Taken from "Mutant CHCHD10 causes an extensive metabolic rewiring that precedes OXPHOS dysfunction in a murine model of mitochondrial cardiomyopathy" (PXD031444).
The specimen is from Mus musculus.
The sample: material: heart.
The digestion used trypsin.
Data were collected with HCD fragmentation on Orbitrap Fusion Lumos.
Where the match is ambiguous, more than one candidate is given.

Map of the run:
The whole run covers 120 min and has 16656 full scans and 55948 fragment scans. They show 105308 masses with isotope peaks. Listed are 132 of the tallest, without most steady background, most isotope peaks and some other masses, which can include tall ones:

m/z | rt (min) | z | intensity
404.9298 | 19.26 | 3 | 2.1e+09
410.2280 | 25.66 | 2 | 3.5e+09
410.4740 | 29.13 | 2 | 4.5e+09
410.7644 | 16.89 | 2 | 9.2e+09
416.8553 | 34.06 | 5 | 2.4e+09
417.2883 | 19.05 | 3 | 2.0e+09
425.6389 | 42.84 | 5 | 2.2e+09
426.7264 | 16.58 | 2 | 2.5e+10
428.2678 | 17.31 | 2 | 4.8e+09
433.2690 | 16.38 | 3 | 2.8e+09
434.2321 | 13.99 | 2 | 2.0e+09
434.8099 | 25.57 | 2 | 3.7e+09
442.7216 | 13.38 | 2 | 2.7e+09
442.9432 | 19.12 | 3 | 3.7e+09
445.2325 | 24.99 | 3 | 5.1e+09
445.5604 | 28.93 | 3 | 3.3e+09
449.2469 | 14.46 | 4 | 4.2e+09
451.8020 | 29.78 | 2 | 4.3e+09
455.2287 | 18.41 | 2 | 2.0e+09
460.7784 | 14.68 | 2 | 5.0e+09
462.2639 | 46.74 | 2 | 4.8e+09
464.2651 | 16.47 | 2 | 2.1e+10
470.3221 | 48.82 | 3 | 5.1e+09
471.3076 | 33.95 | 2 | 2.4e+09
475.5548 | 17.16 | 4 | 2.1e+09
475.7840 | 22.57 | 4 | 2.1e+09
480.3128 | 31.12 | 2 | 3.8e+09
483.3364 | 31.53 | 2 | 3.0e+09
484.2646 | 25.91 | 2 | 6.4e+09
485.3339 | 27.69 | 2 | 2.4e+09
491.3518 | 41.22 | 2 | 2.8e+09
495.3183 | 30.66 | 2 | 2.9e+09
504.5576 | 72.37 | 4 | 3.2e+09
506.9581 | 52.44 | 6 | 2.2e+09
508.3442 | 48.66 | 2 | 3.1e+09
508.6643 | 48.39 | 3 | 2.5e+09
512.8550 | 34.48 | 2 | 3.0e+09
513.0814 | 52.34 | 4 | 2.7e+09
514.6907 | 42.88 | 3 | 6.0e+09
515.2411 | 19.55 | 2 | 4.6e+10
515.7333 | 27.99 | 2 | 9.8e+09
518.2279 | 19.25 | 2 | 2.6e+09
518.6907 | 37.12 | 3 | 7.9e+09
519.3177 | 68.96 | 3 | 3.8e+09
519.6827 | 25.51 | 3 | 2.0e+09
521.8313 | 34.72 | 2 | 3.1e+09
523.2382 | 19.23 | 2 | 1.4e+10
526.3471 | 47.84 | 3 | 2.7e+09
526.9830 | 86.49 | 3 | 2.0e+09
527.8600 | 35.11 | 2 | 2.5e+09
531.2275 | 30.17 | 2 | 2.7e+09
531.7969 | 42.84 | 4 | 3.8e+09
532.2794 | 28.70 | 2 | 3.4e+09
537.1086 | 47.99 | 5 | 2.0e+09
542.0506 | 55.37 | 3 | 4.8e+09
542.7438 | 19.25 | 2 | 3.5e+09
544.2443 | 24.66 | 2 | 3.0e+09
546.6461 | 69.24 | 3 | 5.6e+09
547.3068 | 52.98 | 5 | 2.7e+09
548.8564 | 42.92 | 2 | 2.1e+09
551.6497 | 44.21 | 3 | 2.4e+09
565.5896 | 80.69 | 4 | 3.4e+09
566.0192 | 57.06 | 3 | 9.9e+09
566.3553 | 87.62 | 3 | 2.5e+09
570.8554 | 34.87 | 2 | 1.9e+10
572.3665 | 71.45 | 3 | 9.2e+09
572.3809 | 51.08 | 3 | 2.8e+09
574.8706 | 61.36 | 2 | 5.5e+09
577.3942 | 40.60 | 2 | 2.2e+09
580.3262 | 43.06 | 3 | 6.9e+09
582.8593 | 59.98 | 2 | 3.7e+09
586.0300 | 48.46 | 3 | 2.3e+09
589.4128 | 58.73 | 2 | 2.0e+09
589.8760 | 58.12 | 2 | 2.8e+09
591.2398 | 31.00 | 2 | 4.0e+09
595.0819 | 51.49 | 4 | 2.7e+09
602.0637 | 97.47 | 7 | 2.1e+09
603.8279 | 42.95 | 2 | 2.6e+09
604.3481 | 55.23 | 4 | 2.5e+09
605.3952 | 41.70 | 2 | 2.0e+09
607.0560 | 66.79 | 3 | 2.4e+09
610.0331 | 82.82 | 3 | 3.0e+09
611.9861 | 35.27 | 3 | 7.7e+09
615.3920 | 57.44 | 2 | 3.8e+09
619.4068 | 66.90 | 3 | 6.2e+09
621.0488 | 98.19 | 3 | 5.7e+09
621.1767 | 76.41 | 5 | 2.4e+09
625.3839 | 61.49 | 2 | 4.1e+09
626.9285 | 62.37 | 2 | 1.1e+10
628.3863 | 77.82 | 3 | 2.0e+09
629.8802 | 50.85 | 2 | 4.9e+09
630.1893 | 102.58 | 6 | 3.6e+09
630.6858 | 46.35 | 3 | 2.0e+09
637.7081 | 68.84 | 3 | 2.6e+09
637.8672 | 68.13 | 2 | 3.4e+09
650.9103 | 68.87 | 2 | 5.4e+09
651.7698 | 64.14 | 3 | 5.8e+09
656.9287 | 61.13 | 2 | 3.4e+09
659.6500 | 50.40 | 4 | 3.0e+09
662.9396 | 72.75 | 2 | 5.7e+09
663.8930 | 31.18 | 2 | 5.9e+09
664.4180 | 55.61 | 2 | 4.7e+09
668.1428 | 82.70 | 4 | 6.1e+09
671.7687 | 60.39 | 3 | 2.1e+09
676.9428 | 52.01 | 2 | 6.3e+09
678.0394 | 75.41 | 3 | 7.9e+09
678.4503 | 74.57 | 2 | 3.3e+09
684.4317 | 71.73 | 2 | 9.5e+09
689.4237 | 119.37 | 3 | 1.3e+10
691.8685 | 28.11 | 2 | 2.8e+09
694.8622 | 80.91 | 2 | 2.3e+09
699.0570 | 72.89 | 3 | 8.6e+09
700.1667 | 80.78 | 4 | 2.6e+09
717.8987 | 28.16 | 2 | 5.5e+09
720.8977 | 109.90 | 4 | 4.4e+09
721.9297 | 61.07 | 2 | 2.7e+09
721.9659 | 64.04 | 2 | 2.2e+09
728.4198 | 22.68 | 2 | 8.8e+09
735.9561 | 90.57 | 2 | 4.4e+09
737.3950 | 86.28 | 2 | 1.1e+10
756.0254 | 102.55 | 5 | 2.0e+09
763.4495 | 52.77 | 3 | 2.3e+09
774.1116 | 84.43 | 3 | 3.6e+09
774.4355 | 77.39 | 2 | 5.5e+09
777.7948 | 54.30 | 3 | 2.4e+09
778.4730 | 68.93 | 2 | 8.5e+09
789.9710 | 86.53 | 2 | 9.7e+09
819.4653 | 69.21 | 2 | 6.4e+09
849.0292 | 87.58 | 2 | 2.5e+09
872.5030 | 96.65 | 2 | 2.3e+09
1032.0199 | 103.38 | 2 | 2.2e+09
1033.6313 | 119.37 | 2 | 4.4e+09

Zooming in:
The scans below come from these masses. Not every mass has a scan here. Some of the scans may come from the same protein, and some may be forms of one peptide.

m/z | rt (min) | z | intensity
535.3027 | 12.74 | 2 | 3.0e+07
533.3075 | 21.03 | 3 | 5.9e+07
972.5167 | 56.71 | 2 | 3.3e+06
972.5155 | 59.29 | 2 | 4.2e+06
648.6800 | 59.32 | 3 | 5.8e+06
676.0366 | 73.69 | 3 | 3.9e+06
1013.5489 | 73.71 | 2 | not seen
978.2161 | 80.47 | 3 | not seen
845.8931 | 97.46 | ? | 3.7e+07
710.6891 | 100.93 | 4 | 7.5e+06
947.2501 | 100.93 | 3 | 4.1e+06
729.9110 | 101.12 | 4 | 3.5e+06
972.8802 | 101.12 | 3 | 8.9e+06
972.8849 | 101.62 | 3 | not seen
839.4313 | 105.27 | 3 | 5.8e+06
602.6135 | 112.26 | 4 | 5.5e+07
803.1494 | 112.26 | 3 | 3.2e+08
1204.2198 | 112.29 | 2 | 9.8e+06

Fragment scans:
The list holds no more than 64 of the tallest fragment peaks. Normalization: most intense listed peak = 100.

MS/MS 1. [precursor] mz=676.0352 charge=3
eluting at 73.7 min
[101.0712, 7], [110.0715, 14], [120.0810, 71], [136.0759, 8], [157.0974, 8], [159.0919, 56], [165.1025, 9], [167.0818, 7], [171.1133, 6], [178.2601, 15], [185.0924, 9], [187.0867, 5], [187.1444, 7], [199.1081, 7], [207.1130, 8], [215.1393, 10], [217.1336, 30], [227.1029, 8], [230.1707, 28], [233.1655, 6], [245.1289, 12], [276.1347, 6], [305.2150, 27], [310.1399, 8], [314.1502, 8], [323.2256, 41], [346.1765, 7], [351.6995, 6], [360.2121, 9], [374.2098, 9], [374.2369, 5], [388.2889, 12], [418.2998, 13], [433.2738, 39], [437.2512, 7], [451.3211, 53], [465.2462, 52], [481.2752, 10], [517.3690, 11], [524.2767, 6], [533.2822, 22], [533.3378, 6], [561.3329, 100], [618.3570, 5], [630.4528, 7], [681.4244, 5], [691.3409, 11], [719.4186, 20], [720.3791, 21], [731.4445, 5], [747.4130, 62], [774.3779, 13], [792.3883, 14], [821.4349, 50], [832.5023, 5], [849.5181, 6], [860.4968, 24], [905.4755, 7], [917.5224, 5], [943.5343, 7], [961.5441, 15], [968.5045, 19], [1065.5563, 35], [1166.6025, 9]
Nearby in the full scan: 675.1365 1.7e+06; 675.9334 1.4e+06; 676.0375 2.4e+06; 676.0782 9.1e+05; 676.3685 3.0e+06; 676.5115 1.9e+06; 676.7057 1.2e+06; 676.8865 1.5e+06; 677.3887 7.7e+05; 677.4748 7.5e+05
Peak annotations:
451.3211 → y1 +K[+304.2071]
821.4349 → y5
968.5045 → y6 +F
1065.5563 → y7 +P
533.2822 → y7++
1166.6025 → y8 +T
433.2738 → b1 +[+304.2071]-Q
561.3329 → b2 +Q
747.4130 → b3 +W
860.4968 → b4 +I
961.5441 → b5 +T
524.2767 → y7-H2O++
943.5343 → b5-H2O
533.3378 → a2
719.4186 → a3
832.5023 → a4
171.1133 → internal TP-CO
187.1444 → internal IT-CO
199.1081 → internal TP
215.1393 → internal IT
217.1336 → internal PF-CO
245.1289 → internal PF
346.1765 → internal TPF
101.0712 → immonium Q
120.0810 → immonium F
159.0919 → immonium W
305.2150 → cleaved tag
Matches:
1. [+304.2071]-QQWITPFTN[-17.0265]GDK[+304.2071] (70%)
Protein: Short-chain specific acyl-CoA dehydrogenase, mitochondrial (Acads, Q07417), if the peptide is right

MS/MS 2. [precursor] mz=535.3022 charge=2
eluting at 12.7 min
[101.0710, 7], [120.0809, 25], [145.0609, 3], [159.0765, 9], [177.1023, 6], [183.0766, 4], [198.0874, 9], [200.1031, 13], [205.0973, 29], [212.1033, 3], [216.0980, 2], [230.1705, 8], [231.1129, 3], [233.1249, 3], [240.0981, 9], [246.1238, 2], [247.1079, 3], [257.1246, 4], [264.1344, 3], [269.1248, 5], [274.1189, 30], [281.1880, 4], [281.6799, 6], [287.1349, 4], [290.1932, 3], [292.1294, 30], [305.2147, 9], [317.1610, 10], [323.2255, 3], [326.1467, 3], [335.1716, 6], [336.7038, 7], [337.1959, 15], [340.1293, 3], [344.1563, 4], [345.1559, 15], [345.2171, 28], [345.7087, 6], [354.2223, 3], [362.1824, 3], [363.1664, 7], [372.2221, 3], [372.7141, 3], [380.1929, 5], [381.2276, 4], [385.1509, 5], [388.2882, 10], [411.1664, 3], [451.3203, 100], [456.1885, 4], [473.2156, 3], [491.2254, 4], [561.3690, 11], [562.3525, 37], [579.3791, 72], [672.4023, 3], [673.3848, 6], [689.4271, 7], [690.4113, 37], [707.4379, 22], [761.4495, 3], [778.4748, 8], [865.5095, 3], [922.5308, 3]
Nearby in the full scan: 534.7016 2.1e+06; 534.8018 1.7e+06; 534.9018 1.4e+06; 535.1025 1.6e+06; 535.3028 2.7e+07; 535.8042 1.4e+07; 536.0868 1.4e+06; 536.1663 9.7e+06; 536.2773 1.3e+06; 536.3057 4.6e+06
Peak annotations:
451.3203 → y1 +K[+304.2071]
579.3791 → y2 +Q
707.4379 → y3 +Q
778.4748 → y4 +A
865.5095 → y5 +S
922.5308 → y6 +G
205.0973 → b2 +FG
292.1294 → b3 +S
363.1664 → b4 +A
491.2254 → b5 +Q
561.3690 → y2-H2O
562.3525 → y2-NH3
689.4271 → y3-H2O
690.4113 → y3-NH3
761.4495 → y4-NH3
381.2276 → y4-NH3++
274.1189 → b3-H2O
345.1559 → b4-H2O
473.2156 → b5-H2O
177.1023 → a2
264.1344 → a3
335.1716 → a4
145.0609 → internal GS
159.0765 → internal SA
198.0874 → internal GSA-H2O
200.1031 → internal AQ
216.0980 → internal GSA
257.1246 → internal QQ
269.1248 → internal SAQ-H2O
287.1349 → internal SAQ
344.1563 → internal GSAQ
101.0710 → immonium Q
120.0809 → immonium F
305.2147 → cleaved tag
Matches:
1. FGSAQQK[+304.2071] (99%)
Protein: Short-chain specific acyl-CoA dehydrogenase, mitochondrial (Acads, Q07417)

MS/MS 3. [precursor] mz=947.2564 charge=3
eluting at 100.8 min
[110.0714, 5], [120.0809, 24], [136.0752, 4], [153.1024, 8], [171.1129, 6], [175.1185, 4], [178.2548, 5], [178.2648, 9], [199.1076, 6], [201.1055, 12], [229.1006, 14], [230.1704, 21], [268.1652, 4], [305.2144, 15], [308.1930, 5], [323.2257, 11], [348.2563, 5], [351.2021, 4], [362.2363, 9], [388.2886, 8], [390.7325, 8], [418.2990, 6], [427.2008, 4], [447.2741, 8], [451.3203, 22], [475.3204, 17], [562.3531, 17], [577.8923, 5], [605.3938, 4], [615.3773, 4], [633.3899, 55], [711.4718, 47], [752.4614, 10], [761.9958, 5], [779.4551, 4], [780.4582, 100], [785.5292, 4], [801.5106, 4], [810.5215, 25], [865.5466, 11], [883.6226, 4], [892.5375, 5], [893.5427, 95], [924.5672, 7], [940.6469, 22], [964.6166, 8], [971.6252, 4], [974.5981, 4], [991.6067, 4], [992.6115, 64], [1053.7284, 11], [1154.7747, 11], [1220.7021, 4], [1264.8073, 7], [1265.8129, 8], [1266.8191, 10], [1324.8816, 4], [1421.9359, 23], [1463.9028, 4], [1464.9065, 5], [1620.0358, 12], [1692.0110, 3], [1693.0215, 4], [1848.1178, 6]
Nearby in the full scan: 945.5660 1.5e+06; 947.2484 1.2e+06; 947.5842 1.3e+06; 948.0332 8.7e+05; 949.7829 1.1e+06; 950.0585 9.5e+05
Peak annotations:
451.3203 → y1 +K[+304.2071]
883.6226 → y2 +K[+304.2071]
940.6469 → y3 +G
1053.7284 → y4 +L
1154.7747 → y5 +T
577.8923 → y5++
1324.8816 → y7 +GL
1421.9359 → y8 +P
711.4718 → y8++
761.9958 → y9++ +T
1620.0358 → y10 +P
810.5215 → y10++
1848.1178 → y12 +PM
924.5672 → y12++
362.2363 → b1 +[+304.2071]-G
475.3204 → b2 +I
562.3531 → b3 +S
633.3899 → b4 +A
780.4582 → b5 +F
893.5427 → b6 +L
992.6115 → b7 +V
1220.7021 → b9 +PM
801.5106 → y10-H2O++
615.3773 → b4-H2O
974.5981 → b7-H2O
605.3938 → a4
752.4614 → a5
865.5466 → a6
964.6166 → a7
171.1129 → internal GL
199.1076 → internal PT
201.1055 → internal PM-CO
229.1006 → internal PM
268.1652 → internal PGL
427.2008 → internal PMPT
120.0809 → immonium F
305.2144 → cleaved tag
Matches:
1. [+304.2071]-GISAFLVPMPTPGLTLGK[+304.2071]K[+304.2071] (90%)
Protein: Short-chain specific acyl-CoA dehydrogenase, mitochondrial (Acads, Q07417)

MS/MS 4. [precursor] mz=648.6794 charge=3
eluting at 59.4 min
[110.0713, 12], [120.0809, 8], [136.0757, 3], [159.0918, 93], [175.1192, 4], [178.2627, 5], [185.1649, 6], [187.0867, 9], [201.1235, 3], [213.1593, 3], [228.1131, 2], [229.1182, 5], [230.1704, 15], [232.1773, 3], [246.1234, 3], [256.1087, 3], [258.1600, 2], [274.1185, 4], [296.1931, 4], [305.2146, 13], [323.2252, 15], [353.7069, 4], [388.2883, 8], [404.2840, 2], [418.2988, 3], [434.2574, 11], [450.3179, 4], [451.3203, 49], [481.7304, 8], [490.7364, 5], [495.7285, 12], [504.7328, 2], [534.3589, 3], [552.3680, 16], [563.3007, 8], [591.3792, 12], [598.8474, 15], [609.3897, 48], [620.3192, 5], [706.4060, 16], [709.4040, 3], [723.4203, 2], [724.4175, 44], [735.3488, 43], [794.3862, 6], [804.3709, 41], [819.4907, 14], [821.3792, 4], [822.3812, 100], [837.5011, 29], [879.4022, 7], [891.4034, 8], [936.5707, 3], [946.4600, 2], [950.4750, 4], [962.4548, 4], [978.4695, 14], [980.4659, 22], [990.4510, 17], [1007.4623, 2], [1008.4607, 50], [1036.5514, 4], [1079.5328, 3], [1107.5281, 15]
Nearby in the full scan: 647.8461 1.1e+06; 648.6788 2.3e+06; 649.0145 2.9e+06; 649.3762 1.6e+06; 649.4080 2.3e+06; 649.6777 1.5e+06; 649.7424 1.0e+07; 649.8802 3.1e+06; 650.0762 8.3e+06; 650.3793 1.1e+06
Peak annotations:
451.3203 → y1 +K[+304.2071]
552.3680 → y2 +T
609.3897 → y3 +G
724.4175 → y4 +N[+0.9840]
837.5011 → y5 +L
936.5707 → y6 +V
434.2574 → b1 +[+304.2071]-E
563.3007 → b2 +E
620.3192 → b3 +G
735.3488 → b4 +D
822.3812 → b5 +S
1008.4607 → b6 +W
1107.5281 → b7 +V
534.3589 → y2-H2O
591.3792 → y3-H2O
296.1931 → y3-H2O++
706.4060 → y4-H2O
353.7069 → y4-H2O++
819.4907 → y5-H2O
804.3709 → b5-H2O
990.4510 → b6-H2O
794.3862 → a5
980.4659 → a6
1079.5328 → a7
185.1649 → internal VL-CO
201.1235 → internal LN[+0.9840]-CO
213.1593 → internal VL
229.1182 → internal LN[+0.9840]
246.1234 → internal SW-CO
256.1087 → internal SW-H2O
274.1185 → internal SW
159.0918 → immonium W
305.2146 → cleaved tag
Matches:
1. [+304.2071]-EEGDSWVLN[+0.9840]GTK[+304.2071] (99%)
Protein: Short-chain specific acyl-CoA dehydrogenase, mitochondrial (Acads, Q07417)

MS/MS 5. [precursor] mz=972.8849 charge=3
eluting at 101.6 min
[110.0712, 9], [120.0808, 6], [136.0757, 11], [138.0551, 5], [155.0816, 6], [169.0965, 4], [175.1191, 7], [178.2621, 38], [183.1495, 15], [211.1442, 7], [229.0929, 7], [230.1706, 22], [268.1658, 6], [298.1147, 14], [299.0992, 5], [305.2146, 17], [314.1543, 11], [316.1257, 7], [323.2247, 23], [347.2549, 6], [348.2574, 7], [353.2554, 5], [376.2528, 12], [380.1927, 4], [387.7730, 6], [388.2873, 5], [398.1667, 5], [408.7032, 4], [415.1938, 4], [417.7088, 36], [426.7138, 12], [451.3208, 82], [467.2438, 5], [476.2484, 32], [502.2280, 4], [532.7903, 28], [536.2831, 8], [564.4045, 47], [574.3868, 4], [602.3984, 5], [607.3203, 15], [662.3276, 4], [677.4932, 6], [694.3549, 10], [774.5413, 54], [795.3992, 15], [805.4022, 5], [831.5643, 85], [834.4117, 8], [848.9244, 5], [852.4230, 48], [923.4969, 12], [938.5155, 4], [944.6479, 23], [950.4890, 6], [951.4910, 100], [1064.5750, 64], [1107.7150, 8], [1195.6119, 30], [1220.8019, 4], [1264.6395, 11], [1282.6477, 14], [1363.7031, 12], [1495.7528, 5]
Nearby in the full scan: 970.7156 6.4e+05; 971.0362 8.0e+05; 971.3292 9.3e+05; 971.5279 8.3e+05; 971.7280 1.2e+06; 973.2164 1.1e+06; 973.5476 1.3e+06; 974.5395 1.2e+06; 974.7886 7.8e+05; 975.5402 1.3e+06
Peak annotations:
451.3208 → y1 +K[+304.2071]
564.4045 → y2 +L
677.4932 → y3 +I
774.5413 → y4 +P
387.7730 → y4++
831.5643 → y5 +G
944.6479 → y6 +L
1107.7150 → y7 +Y
1220.8019 → y8 +L
376.2528 → b1 +[+304.2071]-A
536.2831 → b2 +C[+57.0215]
607.3203 → b3 +A
694.3549 → b4 +S
795.3992 → b5 +T
852.4230 → b6 +G
951.4910 → b7 +V
1064.5750 → b8 +I
1195.6119 → b9 +M
1282.6477 → b10 +S
1495.7528 → b12 +VN
834.4117 → b6-H2O
1264.6395 → b10-H2O
1363.7031 → b11-H2O
348.2574 → a1
923.4969 → a7
155.0816 → internal GP
183.1495 → internal PI-CO
211.1442 → internal PI
229.0929 → internal NN
268.1658 → internal LGP
298.1147 → internal NNS-H2O
316.1257 → internal NNS
415.1938 → internal SVNN
136.0757 → immonium Y
305.2146 → cleaved tag
Matches:
1. [+304.2071]-AC[+57.0215]ASTGVIMSVNNSLYLGPILK[+304.2071] (90%)
Protein: Short-chain specific acyl-CoA dehydrogenase, mitochondrial (Acads, Q07417)

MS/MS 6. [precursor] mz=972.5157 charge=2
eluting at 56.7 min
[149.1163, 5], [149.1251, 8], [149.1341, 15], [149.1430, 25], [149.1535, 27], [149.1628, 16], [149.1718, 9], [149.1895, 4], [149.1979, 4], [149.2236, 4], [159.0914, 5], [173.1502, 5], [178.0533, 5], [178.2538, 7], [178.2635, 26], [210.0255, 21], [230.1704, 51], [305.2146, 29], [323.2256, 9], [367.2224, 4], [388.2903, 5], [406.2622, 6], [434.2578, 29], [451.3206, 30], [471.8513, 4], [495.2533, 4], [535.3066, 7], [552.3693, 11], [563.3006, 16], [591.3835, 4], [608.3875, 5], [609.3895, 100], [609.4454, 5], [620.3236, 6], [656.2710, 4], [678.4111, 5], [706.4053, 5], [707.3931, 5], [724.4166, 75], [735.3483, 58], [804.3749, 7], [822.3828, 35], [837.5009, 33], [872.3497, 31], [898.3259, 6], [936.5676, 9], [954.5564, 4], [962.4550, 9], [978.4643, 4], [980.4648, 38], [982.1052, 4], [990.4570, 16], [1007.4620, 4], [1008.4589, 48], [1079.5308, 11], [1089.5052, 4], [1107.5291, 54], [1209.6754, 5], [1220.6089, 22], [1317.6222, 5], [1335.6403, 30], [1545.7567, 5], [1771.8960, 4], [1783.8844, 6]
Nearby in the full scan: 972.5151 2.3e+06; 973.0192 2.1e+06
Same neutral mass as scan 4, at another charge, but 3 min earlier. Recurring here: scan 4's b6, b7, y1, y2, y3, y4, y5 and y6.
Peak annotations:
451.3206 → y1 +K[+304.2071]
552.3693 → y2 +T
609.3895 → y3 +G
724.4166 → y4 +N[+0.9840]
837.5009 → y5 +L
936.5676 → y6 +V
1209.6754 → y8 +SW
434.2578 → b1 +[+304.2071]-E
563.3006 → b2 +E
620.3236 → b3 +G
735.3483 → b4 +D
822.3828 → b5 +S
1008.4589 → b6 +W
1107.5291 → b7 +V
1220.6089 → b8 +L
1335.6403 → b9 +N[+0.9840]
591.3835 → y3-H2O
706.4053 → y4-H2O
707.3931 → y4-NH3
804.3749 → b5-H2O
990.4570 → b6-H2O
1317.6222 → b9-H2O
406.2622 → a1
535.3066 → a2
980.4648 → a6
1079.5308 → a7
159.0914 → immonium W
305.2146 → cleaved tag
Matches:
1. [+304.2071]-EEGDSWVLN[+0.9840]GTK[+304.2071] (99%)
Protein: Short-chain specific acyl-CoA dehydrogenase, mitochondrial (Acads, Q07417)

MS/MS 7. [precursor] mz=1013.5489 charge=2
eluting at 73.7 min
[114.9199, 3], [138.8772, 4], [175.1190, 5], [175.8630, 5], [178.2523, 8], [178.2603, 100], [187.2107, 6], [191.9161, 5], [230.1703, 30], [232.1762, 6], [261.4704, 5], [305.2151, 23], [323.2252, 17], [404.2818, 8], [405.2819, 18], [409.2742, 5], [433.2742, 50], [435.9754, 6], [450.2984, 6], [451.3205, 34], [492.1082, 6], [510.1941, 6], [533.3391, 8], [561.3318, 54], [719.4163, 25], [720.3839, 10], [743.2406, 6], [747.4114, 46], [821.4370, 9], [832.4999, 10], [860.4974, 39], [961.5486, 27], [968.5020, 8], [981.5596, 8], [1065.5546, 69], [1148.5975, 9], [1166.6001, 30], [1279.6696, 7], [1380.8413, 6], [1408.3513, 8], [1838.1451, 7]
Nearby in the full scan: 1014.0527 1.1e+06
Peak annotations:
451.3205 → y1 +K[+304.2071]
720.3839 → y4 +N[-17.0265]GD
821.4370 → y5 +T
968.5020 → y6 +F
1065.5546 → y7 +P
1166.6001 → y8 +T
433.2742 → b1 +[+304.2071]-Q
561.3318 → b2 +Q
747.4114 → b3 +W
860.4974 → b4 +I
961.5486 → b5 +T
1148.5975 → y8-H2O
405.2819 → a1
533.3391 → a2
719.4163 → a3
832.4999 → a4
305.2151 → cleaved tag
Matches:
1. [+304.2071]-QQWITPFTN[-17.0265]GDK[+304.2071] (70%)
Protein: Short-chain specific acyl-CoA dehydrogenase, mitochondrial (Acads, Q07417), if the peptide is right

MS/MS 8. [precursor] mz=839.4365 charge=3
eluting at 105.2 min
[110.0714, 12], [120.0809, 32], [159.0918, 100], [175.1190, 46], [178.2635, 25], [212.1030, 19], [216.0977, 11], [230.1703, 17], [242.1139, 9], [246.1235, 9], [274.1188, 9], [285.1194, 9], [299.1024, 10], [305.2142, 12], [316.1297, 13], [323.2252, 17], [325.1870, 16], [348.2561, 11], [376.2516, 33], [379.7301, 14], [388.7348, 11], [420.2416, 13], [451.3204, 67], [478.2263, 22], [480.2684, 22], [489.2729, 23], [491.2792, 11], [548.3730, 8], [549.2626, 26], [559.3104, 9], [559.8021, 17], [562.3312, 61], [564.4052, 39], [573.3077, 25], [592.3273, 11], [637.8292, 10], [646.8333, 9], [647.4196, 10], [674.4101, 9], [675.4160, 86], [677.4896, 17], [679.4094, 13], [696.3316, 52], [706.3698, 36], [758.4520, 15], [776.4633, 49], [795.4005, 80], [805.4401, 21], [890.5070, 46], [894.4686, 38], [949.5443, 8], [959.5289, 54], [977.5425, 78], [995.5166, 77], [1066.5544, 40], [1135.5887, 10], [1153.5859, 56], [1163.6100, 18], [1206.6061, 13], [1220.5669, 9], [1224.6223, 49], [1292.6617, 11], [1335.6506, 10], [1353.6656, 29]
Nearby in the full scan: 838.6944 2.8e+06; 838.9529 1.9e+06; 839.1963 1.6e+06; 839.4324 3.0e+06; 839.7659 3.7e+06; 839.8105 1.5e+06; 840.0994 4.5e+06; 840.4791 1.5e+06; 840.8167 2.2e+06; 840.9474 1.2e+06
Peak annotations:
175.1190 → y1 +R
478.2263 → y4 +STD
549.2626 → y5 +A
696.3316 → y6 +F
795.4005 → y7 +V
894.4686 → y8 +V
995.5166 → y9 +T
1066.5544 → y10 +A
1153.5859 → y11 +S
1224.6223 → y12 +A
1353.6656 → y13 +E
376.2516 → b1 +[+304.2071]-A
562.3312 → b2 +W
675.4160 → b3 +I
776.4633 → b4 +T
890.5070 → b5 +N
977.5425 → b6 +S
1163.6100 → b7 +W
1292.6617 → b8 +E
1206.6061 → y12-H2O
1335.6506 → y13-H2O
758.4520 → b4-H2O
959.5289 → b6-H2O
348.2561 → a1
647.4196 → a3
949.5443 → a6
216.0977 → internal TN
246.1235 → internal SW-CO
274.1188 → internal SW
316.1297 → internal WE
120.0809 → immonium F
159.0918 → immonium W
305.2142 → cleaved tag
Matches:
1. [+304.2071]-AWITNSWEASATVVFASTDR (90%)
Protein: Short-chain specific acyl-CoA dehydrogenase, mitochondrial (Acads, Q07417)
Likely co-fragmented peptide: [+304.2071]-DATNVGDEGGFAPNILENNEALELLK[+304.2071] (4+), giving y1 451.3204, b2 491.2792, y2 564.4052, b3 592.3273, y3 677.4896, b4 706.3698, b5 805.4401, b10 1220.5669

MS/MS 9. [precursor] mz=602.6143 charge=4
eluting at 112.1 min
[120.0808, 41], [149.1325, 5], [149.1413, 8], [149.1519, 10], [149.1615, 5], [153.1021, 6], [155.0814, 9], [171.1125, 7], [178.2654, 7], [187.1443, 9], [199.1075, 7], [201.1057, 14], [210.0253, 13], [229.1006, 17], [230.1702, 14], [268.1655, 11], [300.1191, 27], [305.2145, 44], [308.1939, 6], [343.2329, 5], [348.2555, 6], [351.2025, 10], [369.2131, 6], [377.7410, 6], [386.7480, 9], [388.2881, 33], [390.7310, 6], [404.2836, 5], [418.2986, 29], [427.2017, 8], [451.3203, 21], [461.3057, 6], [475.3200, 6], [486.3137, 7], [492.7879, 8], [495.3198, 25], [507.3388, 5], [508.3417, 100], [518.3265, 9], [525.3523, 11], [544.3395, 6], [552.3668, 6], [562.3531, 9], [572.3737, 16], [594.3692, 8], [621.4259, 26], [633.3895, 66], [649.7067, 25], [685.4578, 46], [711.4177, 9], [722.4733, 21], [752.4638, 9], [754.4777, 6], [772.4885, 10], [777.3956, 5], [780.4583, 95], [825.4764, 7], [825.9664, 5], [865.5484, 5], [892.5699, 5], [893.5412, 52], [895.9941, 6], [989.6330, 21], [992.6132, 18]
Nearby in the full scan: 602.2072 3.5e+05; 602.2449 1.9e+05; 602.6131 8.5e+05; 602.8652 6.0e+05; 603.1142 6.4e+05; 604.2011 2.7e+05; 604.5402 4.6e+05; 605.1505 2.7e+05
Relative to scan 3, the neutral mass is about 432.32 Da lighter. Shared peaks include scan 3's b2, b3, b4, b5, b6, b7 and y1. Moved by the same mass, divided by the ion's charge: that scan's y8 to 989.6330 (y7 here), y8++ to 495.3198 (y7++ here), y10++ to 594.3692 (y9++ here).
Peak annotations:
451.3203 → y1 +K[+304.2071]
508.3417 → y2 +G
621.4259 → y3 +L
722.4733 → y4 +T
989.6330 → y7 +PGL
495.3198 → y7++
594.3692 → y9++ +PT
475.3200 → b2 +[+304.2071]-GI
562.3531 → b3 +S
633.3895 → b4 +A
780.4583 → b5 +F
893.5412 → b6 +L
992.6132 → b7 +V
486.3137 → y7-H2O++
544.3395 → b3-H2O
752.4638 → a5
865.5484 → a6
155.0814 → internal PG
171.1125 → internal GL
199.1075 → internal PT
201.1057 → internal PM-CO
229.1006 → internal PM
268.1655 → internal PGL
369.2131 → internal TPGL
427.2017 → internal PMPT
120.0808 → immonium F
305.2145 → cleaved tag
Matches:
1. [+304.2071]-GISAFLVPMPTPGLTLGK[+304.2071] (98%)
Protein: Short-chain specific acyl-CoA dehydrogenase, mitochondrial (Acads, Q07417)

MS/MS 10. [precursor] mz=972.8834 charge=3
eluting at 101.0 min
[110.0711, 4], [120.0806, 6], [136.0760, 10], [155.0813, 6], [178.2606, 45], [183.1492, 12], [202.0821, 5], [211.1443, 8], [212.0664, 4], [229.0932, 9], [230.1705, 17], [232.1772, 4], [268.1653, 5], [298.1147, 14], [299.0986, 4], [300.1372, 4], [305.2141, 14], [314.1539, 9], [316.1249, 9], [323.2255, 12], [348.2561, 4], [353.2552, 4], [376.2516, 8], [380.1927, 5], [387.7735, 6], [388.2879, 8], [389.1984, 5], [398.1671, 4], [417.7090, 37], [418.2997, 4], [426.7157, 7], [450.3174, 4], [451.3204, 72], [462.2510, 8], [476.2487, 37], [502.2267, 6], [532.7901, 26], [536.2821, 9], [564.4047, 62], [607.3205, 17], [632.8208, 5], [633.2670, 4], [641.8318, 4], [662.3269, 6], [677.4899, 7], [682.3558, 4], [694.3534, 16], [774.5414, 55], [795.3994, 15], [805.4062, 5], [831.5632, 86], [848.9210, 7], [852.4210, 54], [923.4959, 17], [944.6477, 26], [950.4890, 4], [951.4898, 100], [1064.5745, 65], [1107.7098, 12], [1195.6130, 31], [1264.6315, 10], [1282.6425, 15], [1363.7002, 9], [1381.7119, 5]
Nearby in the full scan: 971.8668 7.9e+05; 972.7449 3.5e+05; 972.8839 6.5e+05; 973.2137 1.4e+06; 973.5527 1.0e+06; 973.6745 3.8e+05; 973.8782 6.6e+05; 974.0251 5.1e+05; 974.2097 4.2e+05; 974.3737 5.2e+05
Same precursor as scan 5. Recurring here: scan 5's y1, y2, y3, y4, y4++, y5, y6 and y7.
Peak annotations:
451.3204 → y1 +K[+304.2071]
564.4047 → y2 +L
677.4899 → y3 +I
774.5414 → y4 +P
387.7735 → y4++
831.5632 → y5 +G
944.6477 → y6 +L
1107.7098 → y7 +Y
376.2516 → b1 +[+304.2071]-A
536.2821 → b2 +C[+57.0215]
607.3205 → b3 +A
694.3534 → b4 +S
795.3994 → b5 +T
852.4210 → b6 +G
951.4898 → b7 +V
1064.5745 → b8 +I
1195.6130 → b9 +M
1282.6425 → b10 +S
1381.7119 → b11 +V
1264.6315 → b10-H2O
1363.7002 → b11-H2O
348.2561 → a1
923.4959 → a7
155.0813 → internal GP
183.1492 → internal PI-CO
202.0821 → internal NS
211.1443 → internal PI
229.0932 → internal NN
268.1653 → internal LGP
298.1147 → internal NNS-H2O
316.1249 → internal NNS
136.0760 → immonium Y
305.2141 → cleaved tag
Matches:
1. [+304.2071]-AC[+57.0215]ASTGVIMSVNNSLYLGPILK[+304.2071] (99%)
Protein: Short-chain specific acyl-CoA dehydrogenase, mitochondrial (Acads, Q07417)

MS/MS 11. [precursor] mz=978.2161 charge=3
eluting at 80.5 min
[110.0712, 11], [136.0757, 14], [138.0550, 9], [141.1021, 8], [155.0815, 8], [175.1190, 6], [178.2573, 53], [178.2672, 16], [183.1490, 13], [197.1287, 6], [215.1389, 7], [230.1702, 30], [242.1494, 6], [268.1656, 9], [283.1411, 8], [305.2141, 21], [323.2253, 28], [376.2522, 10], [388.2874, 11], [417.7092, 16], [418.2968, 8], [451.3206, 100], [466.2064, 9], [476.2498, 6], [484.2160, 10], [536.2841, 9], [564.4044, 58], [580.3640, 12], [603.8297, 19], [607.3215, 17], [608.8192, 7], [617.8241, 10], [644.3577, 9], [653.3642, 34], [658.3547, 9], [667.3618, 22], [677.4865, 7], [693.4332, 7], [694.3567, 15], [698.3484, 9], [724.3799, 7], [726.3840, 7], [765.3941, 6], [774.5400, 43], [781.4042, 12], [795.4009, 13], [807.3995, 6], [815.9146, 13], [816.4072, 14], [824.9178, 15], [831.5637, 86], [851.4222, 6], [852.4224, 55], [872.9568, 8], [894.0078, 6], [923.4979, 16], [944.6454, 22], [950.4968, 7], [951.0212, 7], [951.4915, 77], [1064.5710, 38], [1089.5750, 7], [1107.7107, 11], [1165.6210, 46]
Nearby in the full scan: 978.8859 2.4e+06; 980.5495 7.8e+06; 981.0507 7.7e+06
Against scan 5, this peptide measures about 15.99 Da heavier. Shared peaks include scan 5's b8, y1, y2, y3, y4, y5, y6 and y7.
Peak annotations:
451.3206 → y1 +K[+304.2071]
564.4044 → y2 +L
677.4865 → y3 +I
774.5400 → y4 +P
831.5637 → y5 +G
944.6454 → y6 +L
1107.7107 → y7 +Y
376.2522 → b1 +[+304.2071]-A
536.2841 → b2 +C[+57.0215]
607.3215 → b3 +A
694.3567 → b4 +S
795.4009 → b5 +T
852.4224 → b6 +G
951.4915 → b7 +V
1064.5710 → b8 +I
923.4979 → a7
155.0815 → internal GP
268.1656 → internal LGP
136.0757 → immonium Y
305.2141 → cleaved tag
Matches:
1. [+304.2071]-AC[+57.0215]ASTGVIM[+15.9949]SVNNSLYLGPILK[+304.2071] (90%)
Protein: Short-chain specific acyl-CoA dehydrogenase, mitochondrial (Acads, Q07417)

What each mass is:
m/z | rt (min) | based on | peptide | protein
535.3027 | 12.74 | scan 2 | FGSAQQK[+304.2071] | Acads
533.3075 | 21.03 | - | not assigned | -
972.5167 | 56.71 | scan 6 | [+304.2071]-EEGDSWVLN[+0.9840]GTK[+304.2071] | Acads
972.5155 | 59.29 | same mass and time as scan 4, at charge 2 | [+304.2071]-EEGDSWVLN[+0.9840]GTK[+304.2071] | Acads
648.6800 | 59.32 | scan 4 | [+304.2071]-EEGDSWVLN[+0.9840]GTK[+304.2071] | Acads
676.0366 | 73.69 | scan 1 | [+304.2071]-QQWITPFTN[-17.0265]GDK[+304.2071] (uncertain) | Acads, if the peptide is right
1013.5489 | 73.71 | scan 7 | [+304.2071]-QQWITPFTN[-17.0265]GDK[+304.2071] (uncertain) | Acads, if the peptide is right
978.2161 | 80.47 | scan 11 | [+304.2071]-AC[+57.0215]ASTGVIM[+15.9949]SVNNSLYLGPILK[+304.2071] | Acads
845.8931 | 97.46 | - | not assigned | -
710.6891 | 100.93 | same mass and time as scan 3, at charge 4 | [+304.2071]-GISAFLVPMPTPGLTLGK[+304.2071]K[+304.2071] | Acads
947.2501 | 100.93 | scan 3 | [+304.2071]-GISAFLVPMPTPGLTLGK[+304.2071]K[+304.2071] | Acads
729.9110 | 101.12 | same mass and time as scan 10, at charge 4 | [+304.2071]-AC[+57.0215]ASTGVIMSVNNSLYLGPILK[+304.2071] | Acads
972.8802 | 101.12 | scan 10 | [+304.2071]-AC[+57.0215]ASTGVIMSVNNSLYLGPILK[+304.2071] | Acads
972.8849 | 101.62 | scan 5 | [+304.2071]-AC[+57.0215]ASTGVIMSVNNSLYLGPILK[+304.2071] | Acads
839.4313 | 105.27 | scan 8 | [+304.2071]-AWITNSWEASATVVFASTDR | Acads
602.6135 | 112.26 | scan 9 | [+304.2071]-GISAFLVPMPTPGLTLGK[+304.2071] | Acads
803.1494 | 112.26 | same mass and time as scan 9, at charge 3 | [+304.2071]-GISAFLVPMPTPGLTLGK[+304.2071] | Acads
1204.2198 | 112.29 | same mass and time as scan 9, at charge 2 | [+304.2071]-GISAFLVPMPTPGLTLGK[+304.2071] | Acads

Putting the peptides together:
- Scans 2, 3, 4, 5, 6, 8, 9, 10 and 11: 6 peptides of Short-chain specific acyl-CoA dehydrogenase, mitochondrial (Acads, Q07417). These scans cover residues 108-136, 172-203 and 209-227 of its 412 residues. Scans 1 and 7 may belong here too.